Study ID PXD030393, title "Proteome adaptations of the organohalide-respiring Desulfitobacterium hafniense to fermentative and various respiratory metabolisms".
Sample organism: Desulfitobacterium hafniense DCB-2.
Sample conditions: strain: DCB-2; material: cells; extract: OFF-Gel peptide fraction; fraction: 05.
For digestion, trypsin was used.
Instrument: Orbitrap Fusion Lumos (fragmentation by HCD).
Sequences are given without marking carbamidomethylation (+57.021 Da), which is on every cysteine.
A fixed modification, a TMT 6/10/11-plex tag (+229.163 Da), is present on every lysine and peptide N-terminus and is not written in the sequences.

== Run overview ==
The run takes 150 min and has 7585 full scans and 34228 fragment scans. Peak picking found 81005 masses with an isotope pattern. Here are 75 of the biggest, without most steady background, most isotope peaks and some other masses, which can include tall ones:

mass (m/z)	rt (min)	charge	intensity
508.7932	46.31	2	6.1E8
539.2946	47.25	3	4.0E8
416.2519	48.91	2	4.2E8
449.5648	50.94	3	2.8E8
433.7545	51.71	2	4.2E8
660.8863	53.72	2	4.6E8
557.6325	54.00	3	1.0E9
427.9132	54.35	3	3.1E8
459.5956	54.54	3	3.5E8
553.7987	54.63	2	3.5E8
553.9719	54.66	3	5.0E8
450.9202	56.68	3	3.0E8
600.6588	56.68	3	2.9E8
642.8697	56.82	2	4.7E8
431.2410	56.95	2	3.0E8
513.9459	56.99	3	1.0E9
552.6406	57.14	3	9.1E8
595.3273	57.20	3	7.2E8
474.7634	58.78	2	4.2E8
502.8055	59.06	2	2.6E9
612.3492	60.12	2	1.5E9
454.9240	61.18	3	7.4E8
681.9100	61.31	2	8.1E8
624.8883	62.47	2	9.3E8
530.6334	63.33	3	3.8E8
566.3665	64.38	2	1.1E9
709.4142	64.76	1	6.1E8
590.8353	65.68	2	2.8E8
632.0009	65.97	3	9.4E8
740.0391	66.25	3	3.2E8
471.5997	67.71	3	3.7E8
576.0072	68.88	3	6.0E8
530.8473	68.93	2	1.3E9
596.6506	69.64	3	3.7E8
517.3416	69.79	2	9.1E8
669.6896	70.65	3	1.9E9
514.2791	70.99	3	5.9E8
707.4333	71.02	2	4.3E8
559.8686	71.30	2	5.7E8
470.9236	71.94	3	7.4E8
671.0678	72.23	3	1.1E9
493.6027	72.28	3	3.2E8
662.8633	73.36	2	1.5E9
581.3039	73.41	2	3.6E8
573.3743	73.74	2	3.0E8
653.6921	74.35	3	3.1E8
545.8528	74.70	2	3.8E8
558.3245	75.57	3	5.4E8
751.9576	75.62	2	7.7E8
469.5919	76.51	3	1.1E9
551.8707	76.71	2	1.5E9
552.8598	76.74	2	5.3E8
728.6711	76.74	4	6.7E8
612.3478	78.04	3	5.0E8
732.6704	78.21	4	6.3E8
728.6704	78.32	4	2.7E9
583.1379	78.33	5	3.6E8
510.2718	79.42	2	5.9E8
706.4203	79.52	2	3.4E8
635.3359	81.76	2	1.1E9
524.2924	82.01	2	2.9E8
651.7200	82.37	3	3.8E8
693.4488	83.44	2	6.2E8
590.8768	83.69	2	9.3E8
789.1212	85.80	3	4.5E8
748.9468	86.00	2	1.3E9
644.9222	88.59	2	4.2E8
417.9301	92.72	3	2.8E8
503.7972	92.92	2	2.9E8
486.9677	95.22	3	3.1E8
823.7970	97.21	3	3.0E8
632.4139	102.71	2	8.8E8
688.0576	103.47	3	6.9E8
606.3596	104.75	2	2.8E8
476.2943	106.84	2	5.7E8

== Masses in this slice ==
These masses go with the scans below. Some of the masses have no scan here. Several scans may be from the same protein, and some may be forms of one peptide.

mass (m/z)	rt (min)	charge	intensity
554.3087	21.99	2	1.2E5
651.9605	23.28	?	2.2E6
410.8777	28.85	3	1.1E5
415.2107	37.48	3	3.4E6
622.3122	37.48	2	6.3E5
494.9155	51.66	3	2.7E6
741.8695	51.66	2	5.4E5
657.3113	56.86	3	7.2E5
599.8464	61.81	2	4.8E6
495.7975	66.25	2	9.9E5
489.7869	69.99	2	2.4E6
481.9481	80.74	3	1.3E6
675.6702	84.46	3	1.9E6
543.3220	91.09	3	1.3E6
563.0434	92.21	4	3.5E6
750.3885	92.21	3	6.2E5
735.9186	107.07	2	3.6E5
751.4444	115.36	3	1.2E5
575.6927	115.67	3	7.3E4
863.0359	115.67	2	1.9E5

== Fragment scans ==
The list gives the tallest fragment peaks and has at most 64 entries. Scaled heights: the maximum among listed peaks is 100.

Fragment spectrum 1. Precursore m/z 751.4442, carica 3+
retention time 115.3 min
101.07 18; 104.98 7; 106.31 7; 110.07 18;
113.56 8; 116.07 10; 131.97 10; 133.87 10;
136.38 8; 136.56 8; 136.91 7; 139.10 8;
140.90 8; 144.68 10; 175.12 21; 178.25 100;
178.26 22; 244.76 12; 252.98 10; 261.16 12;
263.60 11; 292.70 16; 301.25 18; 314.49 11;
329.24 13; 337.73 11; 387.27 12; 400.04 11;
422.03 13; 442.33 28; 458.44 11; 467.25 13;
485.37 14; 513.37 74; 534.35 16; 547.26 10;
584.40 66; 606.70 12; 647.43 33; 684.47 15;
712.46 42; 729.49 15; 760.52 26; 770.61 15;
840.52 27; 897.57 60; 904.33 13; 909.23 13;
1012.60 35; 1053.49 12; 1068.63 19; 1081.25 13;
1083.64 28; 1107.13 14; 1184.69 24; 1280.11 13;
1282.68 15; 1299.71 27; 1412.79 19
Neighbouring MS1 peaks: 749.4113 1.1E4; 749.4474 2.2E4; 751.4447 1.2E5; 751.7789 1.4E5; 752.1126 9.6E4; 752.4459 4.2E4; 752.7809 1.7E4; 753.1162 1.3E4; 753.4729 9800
Peak assignments:
175.12	y1 +R
387.27	y3 +LV
534.35	y4 +F
647.43	y5 +L
760.52	y6 +L
897.57	y7 +H
1012.60	y8 +D
1083.64	y9 +A
1184.69	y10 +T
1299.71	y11 +D
329.24	b1 +V
442.33	b2 +I
513.37	b3 +A
584.40	b4 +A
712.46	b5 +Q
840.52	b6 +Q
1068.63	b8 +ID
1282.68	y11-NH3
301.25	a1
485.37	a3
684.47	a5
261.16	LF internal
101.07	imm(Q)
110.07	imm(H)
Sequence: VIAAQQIDTADHLLFLVR
ID confidence: confident
Other candidates: none in contention

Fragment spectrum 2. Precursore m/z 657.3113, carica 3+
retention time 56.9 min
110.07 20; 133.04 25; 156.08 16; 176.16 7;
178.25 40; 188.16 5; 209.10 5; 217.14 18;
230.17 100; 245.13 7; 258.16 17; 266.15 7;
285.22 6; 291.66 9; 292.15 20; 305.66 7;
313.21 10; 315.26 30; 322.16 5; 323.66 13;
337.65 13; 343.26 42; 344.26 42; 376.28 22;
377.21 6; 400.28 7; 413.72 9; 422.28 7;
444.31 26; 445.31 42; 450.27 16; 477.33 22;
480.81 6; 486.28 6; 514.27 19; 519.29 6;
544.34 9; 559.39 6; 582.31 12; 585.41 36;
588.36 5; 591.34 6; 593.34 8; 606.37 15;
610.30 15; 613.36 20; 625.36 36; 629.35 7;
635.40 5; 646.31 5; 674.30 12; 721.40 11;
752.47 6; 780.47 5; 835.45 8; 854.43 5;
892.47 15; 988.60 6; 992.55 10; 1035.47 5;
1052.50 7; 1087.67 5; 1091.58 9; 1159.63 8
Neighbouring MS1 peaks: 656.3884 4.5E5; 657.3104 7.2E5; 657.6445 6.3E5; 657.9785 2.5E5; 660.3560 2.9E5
Peak assignments:
376.28	y1 +K
477.33	y2 +T
606.37	y3 +E
721.40	y4 +D
835.45	y5 +N
892.47	y6 +G
1052.50	y7 +C
377.21	b1 +M(ox)
514.27	b2 +H
674.30	b3 +C
337.65	b3++
588.36	y3-H2O
1035.47	y7-NH3
450.27	b2-CH4SO
610.30	b3-CH4SO
854.43	b5-CH4SO
486.28	a2
646.31	a3
110.07	imm(H)
133.04	imm(C(cam))
230.17	intact tag
Sequence: M(ox)HCPFCGNDETK
ID confidence: confident
Other candidates: none in contention

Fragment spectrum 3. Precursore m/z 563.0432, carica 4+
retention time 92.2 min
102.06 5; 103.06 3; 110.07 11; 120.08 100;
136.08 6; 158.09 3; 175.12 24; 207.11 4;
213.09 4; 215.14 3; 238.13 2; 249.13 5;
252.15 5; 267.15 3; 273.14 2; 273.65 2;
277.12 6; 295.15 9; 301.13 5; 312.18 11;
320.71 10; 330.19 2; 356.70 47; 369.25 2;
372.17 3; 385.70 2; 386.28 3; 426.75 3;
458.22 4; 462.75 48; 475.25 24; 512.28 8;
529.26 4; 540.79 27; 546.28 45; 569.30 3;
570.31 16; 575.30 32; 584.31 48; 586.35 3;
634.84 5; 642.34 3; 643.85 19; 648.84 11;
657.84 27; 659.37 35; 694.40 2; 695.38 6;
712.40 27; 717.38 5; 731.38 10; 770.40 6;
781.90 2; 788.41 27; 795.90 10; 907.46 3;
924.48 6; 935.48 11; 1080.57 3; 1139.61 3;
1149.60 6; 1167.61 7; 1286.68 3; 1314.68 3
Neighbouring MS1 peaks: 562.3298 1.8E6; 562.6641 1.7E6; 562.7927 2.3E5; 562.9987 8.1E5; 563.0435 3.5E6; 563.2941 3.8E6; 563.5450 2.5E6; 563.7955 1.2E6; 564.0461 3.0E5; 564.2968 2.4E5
Peak assignments:
175.12	y1 +R
312.18	y2 +H
475.25	y3 +Y
238.13	y3++
546.28	y4 +A
273.65	y4++
659.37	y5 +L
330.19	y5++
788.41	y6 +E
935.48	y7 +F
386.28	b1 +R
712.40	b4 +PND
356.70	b4++
924.48	b6 +PD
462.75	b6++
512.28	b7++ +V
1080.57	b8 +G
540.79	b8++
1167.61	b9 +S
584.31	b9++
1314.68	b10 +F
657.84	b10++
731.38	b11++ +F
795.90	b12++ +E
158.09	y1-NH3
295.15	y2-NH3
458.22	y3-NH3
529.26	y4-NH3
642.34	y5-NH3
770.40	y6-H2O
385.70	y6-H2O++
695.38	b4-NH3
907.46	b6-NH3
1149.60	b9-H2O
575.30	b9-H2O++
648.84	b10-H2O++
1139.61	a9
1286.68	a10
213.09	DP internal
249.13	FE-CO internal
273.14	YH-CO internal
277.12	FE internal
301.13	YH internal
372.17	AYH internal
102.06	imm(E)
110.07	imm(H)
120.08	imm(F)
136.08	imm(Y)
Sequence: RPNDPDVGSFFELAYHR
ID confidence: confident
Other candidates: none in contention

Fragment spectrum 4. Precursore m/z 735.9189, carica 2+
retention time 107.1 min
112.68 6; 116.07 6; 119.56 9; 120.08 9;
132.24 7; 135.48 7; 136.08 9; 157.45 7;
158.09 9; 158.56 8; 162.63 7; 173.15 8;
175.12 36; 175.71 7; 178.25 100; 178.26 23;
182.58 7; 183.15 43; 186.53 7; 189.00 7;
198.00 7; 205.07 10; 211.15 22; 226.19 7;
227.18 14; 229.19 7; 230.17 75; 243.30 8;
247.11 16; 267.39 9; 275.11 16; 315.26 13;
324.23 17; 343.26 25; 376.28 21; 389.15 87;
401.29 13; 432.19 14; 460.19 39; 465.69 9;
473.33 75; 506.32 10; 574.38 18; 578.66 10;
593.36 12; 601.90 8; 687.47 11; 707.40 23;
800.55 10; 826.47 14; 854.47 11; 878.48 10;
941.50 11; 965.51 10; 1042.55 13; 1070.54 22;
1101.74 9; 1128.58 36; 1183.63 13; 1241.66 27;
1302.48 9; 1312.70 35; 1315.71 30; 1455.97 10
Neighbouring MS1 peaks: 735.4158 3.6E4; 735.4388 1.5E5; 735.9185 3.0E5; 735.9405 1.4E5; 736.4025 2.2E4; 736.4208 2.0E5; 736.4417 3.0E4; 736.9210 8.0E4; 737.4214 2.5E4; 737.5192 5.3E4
Peak assignments:
175.12	y1 +R
401.29	y3 +LL
878.48	y7
965.51	y8 +S
1128.58	y9 +Y
343.26	b1 +L
506.32	b2 +Y
593.36	b3 +S
707.40	b4 +N
854.47	b5 +F
941.50	b6 +S
1070.54	b7 +E
1183.63	b8 +L
158.09	y1-NH3
315.26	a1
826.47	a5
1042.55	a7
120.08	imm(F)
136.08	imm(Y)
230.17	intact tag
Sequence: LYSNFSELLR
ID confidence: confident
Other candidates: none in contention

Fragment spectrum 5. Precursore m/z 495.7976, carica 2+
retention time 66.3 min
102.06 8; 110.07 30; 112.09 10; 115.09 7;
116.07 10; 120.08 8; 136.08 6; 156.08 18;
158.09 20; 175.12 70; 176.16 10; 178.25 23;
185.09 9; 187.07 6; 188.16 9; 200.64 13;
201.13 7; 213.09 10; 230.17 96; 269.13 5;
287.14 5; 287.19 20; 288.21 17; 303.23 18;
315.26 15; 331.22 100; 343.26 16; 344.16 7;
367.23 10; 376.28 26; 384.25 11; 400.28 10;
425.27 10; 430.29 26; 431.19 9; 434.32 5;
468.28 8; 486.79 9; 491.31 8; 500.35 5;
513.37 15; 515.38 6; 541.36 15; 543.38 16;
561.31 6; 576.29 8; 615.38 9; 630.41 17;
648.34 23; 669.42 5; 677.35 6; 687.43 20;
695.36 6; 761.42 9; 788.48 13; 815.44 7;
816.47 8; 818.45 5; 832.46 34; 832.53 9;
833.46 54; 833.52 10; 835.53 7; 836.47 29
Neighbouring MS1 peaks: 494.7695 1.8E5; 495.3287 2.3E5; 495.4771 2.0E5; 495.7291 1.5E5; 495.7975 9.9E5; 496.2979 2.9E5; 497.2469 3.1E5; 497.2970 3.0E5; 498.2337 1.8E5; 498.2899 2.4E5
Peak assignments:
175.12	y1 +R
561.31	y5
648.34	y6 +S
343.26	b1 +I
430.29	b2 +S
543.38	b3 +L
630.41	b4 +S
687.43	b5 +G
816.47	b6 +E
158.09	y1-NH3
287.14	y2-NH3
344.16	y3-NH3
431.19	y4-NH3
669.42	b5-H2O
315.26	a1
515.38	a3
788.48	a6
486.79	parent-H2O++
102.06	imm(E)
112.09	imm(R-NH3)
230.17	intact tag
Sequence: ISLSGER
ID confidence: confident
Other candidates: none in contention

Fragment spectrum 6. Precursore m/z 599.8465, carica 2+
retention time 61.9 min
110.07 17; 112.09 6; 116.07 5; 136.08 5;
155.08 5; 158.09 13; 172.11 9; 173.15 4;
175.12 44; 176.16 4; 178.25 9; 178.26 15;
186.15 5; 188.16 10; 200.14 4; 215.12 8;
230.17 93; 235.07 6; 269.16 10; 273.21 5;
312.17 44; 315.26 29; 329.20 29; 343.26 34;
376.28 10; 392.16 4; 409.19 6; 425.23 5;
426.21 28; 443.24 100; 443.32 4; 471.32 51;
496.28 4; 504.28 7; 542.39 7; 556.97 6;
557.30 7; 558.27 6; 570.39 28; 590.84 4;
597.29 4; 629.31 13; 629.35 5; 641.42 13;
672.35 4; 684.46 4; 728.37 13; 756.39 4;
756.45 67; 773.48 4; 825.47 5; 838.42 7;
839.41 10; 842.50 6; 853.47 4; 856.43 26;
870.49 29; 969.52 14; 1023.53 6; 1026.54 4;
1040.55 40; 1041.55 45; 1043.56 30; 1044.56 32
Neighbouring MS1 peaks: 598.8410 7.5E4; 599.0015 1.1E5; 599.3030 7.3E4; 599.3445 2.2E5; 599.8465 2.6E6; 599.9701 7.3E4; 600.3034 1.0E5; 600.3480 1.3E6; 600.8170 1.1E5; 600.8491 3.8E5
Peak assignments:
175.12	y1 +R
329.20	y3 +PG
443.24	y4 +N
558.27	y5 +D
629.31	y6 +A
728.37	y7 +V
856.43	y8 +Q
343.26	b1 +I
471.32	b2 +Q
570.39	b3 +V
641.42	b4 +A
756.45	b5 +D
870.49	b6 +N
158.09	y1-NH3
215.12	y2-NH3
312.17	y3-NH3
425.23	y4-H2O
426.21	y4-NH3
838.42	y8-H2O
839.41	y8-NH3
853.47	b6-NH3
315.26	a1
443.32	a2
542.39	a3
842.50	a6
590.84	parent-H2O++
155.08	PG internal
112.09	imm(R-NH3)
230.17	intact tag
Sequence: IQVADNPGR
ID confidence: confident
Other candidates: none in contention

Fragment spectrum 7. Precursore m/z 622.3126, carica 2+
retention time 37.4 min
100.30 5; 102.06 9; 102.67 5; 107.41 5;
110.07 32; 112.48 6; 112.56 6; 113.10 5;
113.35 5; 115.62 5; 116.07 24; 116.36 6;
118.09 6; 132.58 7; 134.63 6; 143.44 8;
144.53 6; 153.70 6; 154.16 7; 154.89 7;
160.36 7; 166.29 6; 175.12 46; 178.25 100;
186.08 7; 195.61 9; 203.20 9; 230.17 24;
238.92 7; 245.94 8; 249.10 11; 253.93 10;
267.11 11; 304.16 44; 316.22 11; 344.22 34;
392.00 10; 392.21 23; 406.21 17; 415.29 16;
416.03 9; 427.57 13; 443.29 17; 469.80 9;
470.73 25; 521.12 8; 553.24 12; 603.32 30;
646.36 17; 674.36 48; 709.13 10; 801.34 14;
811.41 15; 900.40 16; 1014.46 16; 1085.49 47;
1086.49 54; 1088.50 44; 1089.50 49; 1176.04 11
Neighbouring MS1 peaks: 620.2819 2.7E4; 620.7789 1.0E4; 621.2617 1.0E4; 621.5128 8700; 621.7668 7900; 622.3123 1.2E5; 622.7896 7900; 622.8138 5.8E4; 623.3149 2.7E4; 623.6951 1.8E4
Peak assignments:
175.12	y1 +R
304.16	y2 +E
801.34	y6
900.40	y7 +V
344.22	b1 +N
443.29	b2 +V
603.32	b3 +C
674.36	b4 +A
811.41	b5 +H
406.21	b5++
470.73	b6++ +E
553.24	y4-NH3
316.22	a1
415.29	a2
646.36	a4
102.06	imm(E)
110.07	imm(H)
230.17	intact tag
Sequence: NVCAHEER
ID confidence: confident
Other candidates: none in contention

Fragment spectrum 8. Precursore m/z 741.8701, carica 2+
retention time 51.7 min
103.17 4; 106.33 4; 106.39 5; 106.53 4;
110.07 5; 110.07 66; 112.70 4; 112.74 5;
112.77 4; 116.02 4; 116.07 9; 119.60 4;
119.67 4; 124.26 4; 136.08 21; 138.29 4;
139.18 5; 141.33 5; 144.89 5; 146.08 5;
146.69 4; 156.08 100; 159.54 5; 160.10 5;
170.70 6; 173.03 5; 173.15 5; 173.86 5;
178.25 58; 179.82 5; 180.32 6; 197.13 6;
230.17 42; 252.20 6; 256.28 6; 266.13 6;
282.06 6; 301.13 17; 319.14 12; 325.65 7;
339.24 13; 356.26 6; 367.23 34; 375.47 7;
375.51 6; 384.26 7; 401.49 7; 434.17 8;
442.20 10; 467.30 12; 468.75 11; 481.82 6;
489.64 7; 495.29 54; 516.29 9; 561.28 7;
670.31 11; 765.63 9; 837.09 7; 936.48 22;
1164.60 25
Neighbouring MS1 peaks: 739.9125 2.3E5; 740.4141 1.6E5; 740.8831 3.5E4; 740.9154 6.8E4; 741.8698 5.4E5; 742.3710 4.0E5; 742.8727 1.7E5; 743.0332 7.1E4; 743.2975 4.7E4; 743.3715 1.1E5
Peak assignments:
156.08	y1 +H
319.14	y2 +Y
434.17	y3 +D
367.23	b1 +H
495.29	b2 +Q
936.48	b7
468.75	b7++
1164.60	b9 +ID
301.13	y2-H2O
339.24	a1
467.30	a2
442.20	PGTGE internal
110.07	imm(H)
136.08	imm(Y)
230.17	intact tag
Sequence: HQPGTGEIDYH
ID confidence: confident
Other candidates: none in contention

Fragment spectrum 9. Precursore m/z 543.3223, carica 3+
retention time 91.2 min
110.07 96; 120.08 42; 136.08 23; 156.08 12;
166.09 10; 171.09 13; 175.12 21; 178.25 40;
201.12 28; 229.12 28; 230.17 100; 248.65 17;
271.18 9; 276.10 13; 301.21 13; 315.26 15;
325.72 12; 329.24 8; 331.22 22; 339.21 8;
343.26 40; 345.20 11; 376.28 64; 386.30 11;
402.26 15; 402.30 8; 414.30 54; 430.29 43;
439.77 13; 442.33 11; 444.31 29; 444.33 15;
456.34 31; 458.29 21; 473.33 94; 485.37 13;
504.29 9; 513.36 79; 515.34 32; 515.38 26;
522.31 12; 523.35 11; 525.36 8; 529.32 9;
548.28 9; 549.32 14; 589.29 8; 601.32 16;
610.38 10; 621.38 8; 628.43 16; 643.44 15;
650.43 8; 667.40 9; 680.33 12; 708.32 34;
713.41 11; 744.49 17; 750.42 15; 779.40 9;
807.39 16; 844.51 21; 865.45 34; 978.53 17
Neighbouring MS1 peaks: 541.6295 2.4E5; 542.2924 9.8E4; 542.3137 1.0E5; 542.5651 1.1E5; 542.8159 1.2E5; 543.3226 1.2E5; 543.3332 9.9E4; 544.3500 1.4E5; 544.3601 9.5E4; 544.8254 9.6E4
Peak assignments:
175.12	y1 +R
522.31	y4 +AYI
621.38	y5 +V
750.42	y6 +E
865.45	y7 +D
978.53	y8 +L
301.21	b1 +A
414.30	b2 +L
513.36	b3 +V
650.43	b4 +H
325.72	b4++
439.77	b6++ +LD
504.29	b7++ +E
271.18	y2-NH3
386.30	a2
485.37	a3
110.07	imm(H)
136.08	imm(Y)
230.17	intact tag
Sequence: ALVHLDEVAYIR
ID confidence: confident
Other candidates: none in contention

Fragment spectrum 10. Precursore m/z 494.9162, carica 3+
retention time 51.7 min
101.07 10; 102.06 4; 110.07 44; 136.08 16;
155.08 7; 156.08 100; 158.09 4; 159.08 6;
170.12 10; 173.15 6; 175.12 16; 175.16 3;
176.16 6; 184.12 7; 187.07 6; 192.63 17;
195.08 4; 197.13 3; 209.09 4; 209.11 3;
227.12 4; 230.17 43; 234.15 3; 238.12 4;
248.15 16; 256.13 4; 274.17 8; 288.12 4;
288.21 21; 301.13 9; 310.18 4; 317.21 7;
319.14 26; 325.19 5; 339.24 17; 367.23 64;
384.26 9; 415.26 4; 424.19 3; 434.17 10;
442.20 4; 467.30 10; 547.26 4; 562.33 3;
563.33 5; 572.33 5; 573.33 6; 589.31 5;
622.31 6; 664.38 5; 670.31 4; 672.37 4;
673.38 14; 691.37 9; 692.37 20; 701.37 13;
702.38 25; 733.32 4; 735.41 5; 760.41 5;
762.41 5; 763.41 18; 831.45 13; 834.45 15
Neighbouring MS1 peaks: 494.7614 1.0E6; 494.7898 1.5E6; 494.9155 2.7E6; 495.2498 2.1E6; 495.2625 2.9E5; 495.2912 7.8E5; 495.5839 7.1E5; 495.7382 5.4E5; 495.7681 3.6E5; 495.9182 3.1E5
Same neutral mass as scan 8, in a different charge state and at about the same time. Recurring here: that scan's b1, y1, y2 and y3.
Peak assignments:
156.08	y1 +H
319.14	y2 +Y
434.17	y3 +D
547.26	y4 +I
733.32	y6 +GE
367.23	b1 +H
184.12	b1++
248.15	b2++ +Q
325.19	b4++ +PG
301.13	y2-H2O
339.24	a1
467.30	a2
155.08	PG internal
159.08	GT internal
187.07	GE internal
238.12	PGT-H2O internal
256.13	PGT internal
288.12	TGE internal
442.20	PGTGE internal
101.07	imm(Q)
102.06	imm(E)
110.07	imm(H)
136.08	imm(Y)
230.17	intact tag
Sequence: HQPGTGEIDYH
ID confidence: confident
Other candidates: none in contention

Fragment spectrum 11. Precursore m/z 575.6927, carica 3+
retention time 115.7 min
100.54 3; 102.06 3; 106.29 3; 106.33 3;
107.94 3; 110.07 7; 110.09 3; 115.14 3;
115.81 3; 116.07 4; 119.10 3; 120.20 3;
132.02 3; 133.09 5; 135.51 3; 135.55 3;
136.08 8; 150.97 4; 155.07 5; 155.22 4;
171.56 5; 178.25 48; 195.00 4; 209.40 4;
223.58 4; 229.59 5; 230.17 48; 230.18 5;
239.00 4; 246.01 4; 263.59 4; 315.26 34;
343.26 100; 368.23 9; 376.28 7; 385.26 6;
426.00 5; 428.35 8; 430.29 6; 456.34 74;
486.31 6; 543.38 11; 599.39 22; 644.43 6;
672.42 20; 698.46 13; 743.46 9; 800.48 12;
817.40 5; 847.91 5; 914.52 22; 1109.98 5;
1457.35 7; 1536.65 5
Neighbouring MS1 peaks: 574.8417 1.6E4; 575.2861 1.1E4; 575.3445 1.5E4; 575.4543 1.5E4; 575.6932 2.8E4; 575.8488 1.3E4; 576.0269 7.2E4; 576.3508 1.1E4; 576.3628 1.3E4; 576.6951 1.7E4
Peak assignments:
385.26	y3 +PLR
486.31	y4 +T
599.39	y5 +L
698.46	y6 +V
430.29	b2 +SL
543.38	b3 +L
672.42	b4 +E
743.46	b5 +A
800.48	b6 +G
914.52	b7 +N
368.23	y3-NH3
644.43	a4
102.06	imm(E)
230.17	intact tag
Sequence: SLLEAGNLVLTPLR
ID confidence: confident
Other candidates: none in contention

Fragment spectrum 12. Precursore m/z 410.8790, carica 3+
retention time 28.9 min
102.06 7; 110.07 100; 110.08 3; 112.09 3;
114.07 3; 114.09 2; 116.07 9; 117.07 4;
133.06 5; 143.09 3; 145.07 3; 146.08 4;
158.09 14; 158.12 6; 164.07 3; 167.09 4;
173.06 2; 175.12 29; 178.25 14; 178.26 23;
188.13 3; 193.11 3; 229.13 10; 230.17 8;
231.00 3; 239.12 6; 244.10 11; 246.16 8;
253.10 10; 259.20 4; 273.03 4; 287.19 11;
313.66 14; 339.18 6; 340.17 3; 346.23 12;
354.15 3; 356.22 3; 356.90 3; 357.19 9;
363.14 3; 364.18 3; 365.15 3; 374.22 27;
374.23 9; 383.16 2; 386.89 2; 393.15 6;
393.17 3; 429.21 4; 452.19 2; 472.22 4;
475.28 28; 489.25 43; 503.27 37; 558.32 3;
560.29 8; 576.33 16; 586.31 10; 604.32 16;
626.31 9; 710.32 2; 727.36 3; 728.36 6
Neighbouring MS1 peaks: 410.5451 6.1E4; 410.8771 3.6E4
Peak assignments: no assignments
Sequence: unknown

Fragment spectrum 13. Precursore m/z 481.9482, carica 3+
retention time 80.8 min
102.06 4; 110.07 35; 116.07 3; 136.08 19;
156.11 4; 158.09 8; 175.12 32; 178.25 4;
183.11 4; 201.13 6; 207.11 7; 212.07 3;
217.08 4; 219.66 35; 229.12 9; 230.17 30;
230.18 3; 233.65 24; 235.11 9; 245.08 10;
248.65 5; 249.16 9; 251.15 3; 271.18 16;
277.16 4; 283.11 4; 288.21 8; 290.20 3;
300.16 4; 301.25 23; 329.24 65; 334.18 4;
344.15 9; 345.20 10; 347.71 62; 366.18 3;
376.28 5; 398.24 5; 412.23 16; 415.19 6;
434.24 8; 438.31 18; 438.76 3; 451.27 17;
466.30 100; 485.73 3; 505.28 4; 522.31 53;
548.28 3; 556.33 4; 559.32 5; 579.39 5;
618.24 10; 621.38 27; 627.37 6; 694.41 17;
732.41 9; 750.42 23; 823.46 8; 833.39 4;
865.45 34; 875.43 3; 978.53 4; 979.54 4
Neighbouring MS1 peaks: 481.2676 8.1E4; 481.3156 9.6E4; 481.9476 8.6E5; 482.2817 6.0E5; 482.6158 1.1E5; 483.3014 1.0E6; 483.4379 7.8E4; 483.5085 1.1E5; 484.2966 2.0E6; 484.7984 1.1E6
Against scan 9, this peptide measures about 184.12 Da lighter. Shared peaks include scan 9's y1, y4, y5, y6, y7 and y8. Shifted by that mass, divided by the ion's charge: scan 9's b3 to 329.24 (b1 here), b4 to 466.30 (b2 here), b4++ to 233.65 (b2++ here), b6++ to 347.71 (b4++ here), b7++ to 412.23 (b5++ here).
Peak assignments:
175.12	y1 +R
288.21	y2 +I
451.27	y3 +Y
522.31	y4 +A
621.38	y5 +V
750.42	y6 +E
865.45	y7 +D
978.53	y8 +L
329.24	b1 +V
466.30	b2 +H
233.65	b2++
579.39	b3 +L
290.20	b3++
694.41	b4 +D
347.71	b4++
823.46	b5 +E
412.23	b5++
158.09	y1-NH3
271.18	y2-NH3
434.24	y3-NH3
505.28	y4-NH3
732.41	y6-H2O
301.25	a1
438.31	a2
201.13	LD-CO internal
207.11	AY-CO internal
217.08	DE-CO internal
229.12	LD internal
235.11	AY internal
245.08	DE internal
249.16	YI-CO internal
251.15	HL internal
277.16	YI internal
300.16	EVA internal
334.18	VAY internal
344.15	DEV internal
366.18	HLD internal
415.19	DEVA internal
102.06	imm(E)
110.07	imm(H)
136.08	imm(Y)
230.17	intact tag
979.54	y8 isotope
Sequence: VHLDEVAYIR
ID confidence: confident
Other candidates: none in contention

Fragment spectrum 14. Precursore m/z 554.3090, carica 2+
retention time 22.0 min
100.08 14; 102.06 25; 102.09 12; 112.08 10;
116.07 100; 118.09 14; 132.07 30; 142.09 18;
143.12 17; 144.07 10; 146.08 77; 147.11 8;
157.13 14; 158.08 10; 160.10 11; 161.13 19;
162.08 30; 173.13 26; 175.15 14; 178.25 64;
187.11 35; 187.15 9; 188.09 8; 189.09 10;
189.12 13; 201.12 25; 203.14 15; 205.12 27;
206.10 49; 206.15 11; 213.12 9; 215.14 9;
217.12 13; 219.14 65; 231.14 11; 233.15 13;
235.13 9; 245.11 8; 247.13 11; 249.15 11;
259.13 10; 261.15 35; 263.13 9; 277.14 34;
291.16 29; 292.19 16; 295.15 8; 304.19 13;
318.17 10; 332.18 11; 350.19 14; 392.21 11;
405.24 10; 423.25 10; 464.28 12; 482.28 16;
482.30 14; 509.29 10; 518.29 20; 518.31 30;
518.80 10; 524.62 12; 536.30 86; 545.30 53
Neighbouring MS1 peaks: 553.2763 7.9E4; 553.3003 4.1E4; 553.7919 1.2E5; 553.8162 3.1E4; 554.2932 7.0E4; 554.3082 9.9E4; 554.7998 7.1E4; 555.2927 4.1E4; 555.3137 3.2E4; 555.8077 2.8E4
Peak assignments: no assignments
Sequence: no confident match

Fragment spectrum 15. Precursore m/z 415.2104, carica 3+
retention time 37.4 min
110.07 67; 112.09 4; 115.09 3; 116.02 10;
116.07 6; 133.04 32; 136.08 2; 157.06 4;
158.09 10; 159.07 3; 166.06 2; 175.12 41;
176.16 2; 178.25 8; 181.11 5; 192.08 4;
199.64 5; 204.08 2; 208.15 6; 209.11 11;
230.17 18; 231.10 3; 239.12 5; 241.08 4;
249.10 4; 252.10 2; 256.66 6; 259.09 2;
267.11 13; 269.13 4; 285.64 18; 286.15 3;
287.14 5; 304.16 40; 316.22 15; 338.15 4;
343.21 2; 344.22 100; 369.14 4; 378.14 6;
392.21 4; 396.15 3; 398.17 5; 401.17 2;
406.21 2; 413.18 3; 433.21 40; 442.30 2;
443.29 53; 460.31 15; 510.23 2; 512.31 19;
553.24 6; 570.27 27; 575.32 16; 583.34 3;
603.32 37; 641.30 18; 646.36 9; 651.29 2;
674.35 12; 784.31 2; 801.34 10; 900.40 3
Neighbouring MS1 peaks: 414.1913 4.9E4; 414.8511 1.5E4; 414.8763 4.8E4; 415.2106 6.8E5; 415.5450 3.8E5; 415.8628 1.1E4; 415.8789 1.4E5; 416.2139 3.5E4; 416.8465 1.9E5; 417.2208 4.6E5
The same neutral mass as scan 7, at another charge and at about the same time. Shared peaks include scan 7's b2, b3, b4, b5++, y1, y2, y6 and y7.
Peak assignments:
175.12	y1 +R
304.16	y2 +E
433.21	y3 +E
570.27	y4 +H
285.64	y4++
641.30	y5 +A
801.34	y6 +C
401.17	y6++
900.40	y7 +V
344.22	b1 +N
443.29	b2 +V
603.32	b3 +C
674.35	b4 +A
406.21	b5++ +H
158.09	y1-NH3
286.15	y2-H2O
287.14	y2-NH3
553.24	y4-NH3
784.31	y6-NH3
316.22	a1
575.32	a3
646.36	a4
181.11	AH-CO internal
209.11	AH internal
231.10	EE-CO internal
239.12	HE-CO internal
241.08	EE-H2O internal
249.10	HE-H2O internal
259.09	EE internal
267.11	HE internal
338.15	AHE internal
369.14	CAH internal
378.14	HEE-H2O internal
396.15	HEE internal
110.07	imm(H)
112.09	imm(R-NH3)
133.04	imm(C(cam))
230.17	intact tag
Sequence: NVCAHEER
ID confidence: confident
Other candidates: none in contention

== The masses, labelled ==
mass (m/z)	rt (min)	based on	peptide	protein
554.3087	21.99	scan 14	unassigned	-
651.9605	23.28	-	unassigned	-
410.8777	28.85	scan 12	unassigned	-
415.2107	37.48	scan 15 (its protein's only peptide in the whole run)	NVCAHEER	Abi family protein (B8FXQ4) (rests on one peptide)
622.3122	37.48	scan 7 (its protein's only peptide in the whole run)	NVCAHEER	Abi family protein (B8FXQ4) (rests on one peptide)
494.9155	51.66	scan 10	HQPGTGEIDYH	Hydroxypyruvate isomerase (B8G117)
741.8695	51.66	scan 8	HQPGTGEIDYH	Hydroxypyruvate isomerase (B8G117)
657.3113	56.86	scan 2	M(ox)HCPFCGNDETK	nrdR
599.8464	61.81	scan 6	IQVADNPGR	Hydroxypyruvate isomerase (B8G117)
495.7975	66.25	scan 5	ISLSGER	NAD-dependent epimerase/dehydratase (B8FTU9)
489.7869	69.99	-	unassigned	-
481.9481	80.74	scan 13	VHLDEVAYIR	nrdR
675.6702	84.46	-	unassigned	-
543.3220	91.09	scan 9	ALVHLDEVAYIR	nrdR
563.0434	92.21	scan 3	RPNDPDVGSFFELAYHR	HEPN domain protein (B8FTS9)
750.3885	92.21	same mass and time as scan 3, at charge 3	RPNDPDVGSFFELAYHR	HEPN domain protein (B8FTS9)
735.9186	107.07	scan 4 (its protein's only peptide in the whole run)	LYSNFSELLR	Addiction module antitoxin, RelB/DinJ family (B8FQC9) (rests on one peptide)
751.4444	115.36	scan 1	VIAAQQIDTADHLLFLVR	HEPN domain protein (B8FTS9)
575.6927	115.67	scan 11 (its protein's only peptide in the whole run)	SLLEAGNLVLTPLR	cobD (rests on one peptide)
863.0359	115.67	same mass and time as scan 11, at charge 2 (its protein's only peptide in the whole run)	SLLEAGNLVLTPLR	cobD (rests on one peptide)

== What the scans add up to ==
- Scans 1 and 3: 2 peptides of HEPN domain protein (Dhaf_4163, B8FTS9). These scans cover residues 3-19 and 114-131 of its 144 residues.
- Scans 2, 9 and 13: 3 peptides of Transcriptional repressor NrdR (nrdR, B8G0R5). These scans cover residues 1-12 and 115-126 of its 154 residues.
- Scans 6, 8 and 10: 2 peptides of Hydroxypyruvate isomerase (Dhaf_1174, B8G117). These scans cover residues 207-226 of its 262 residues.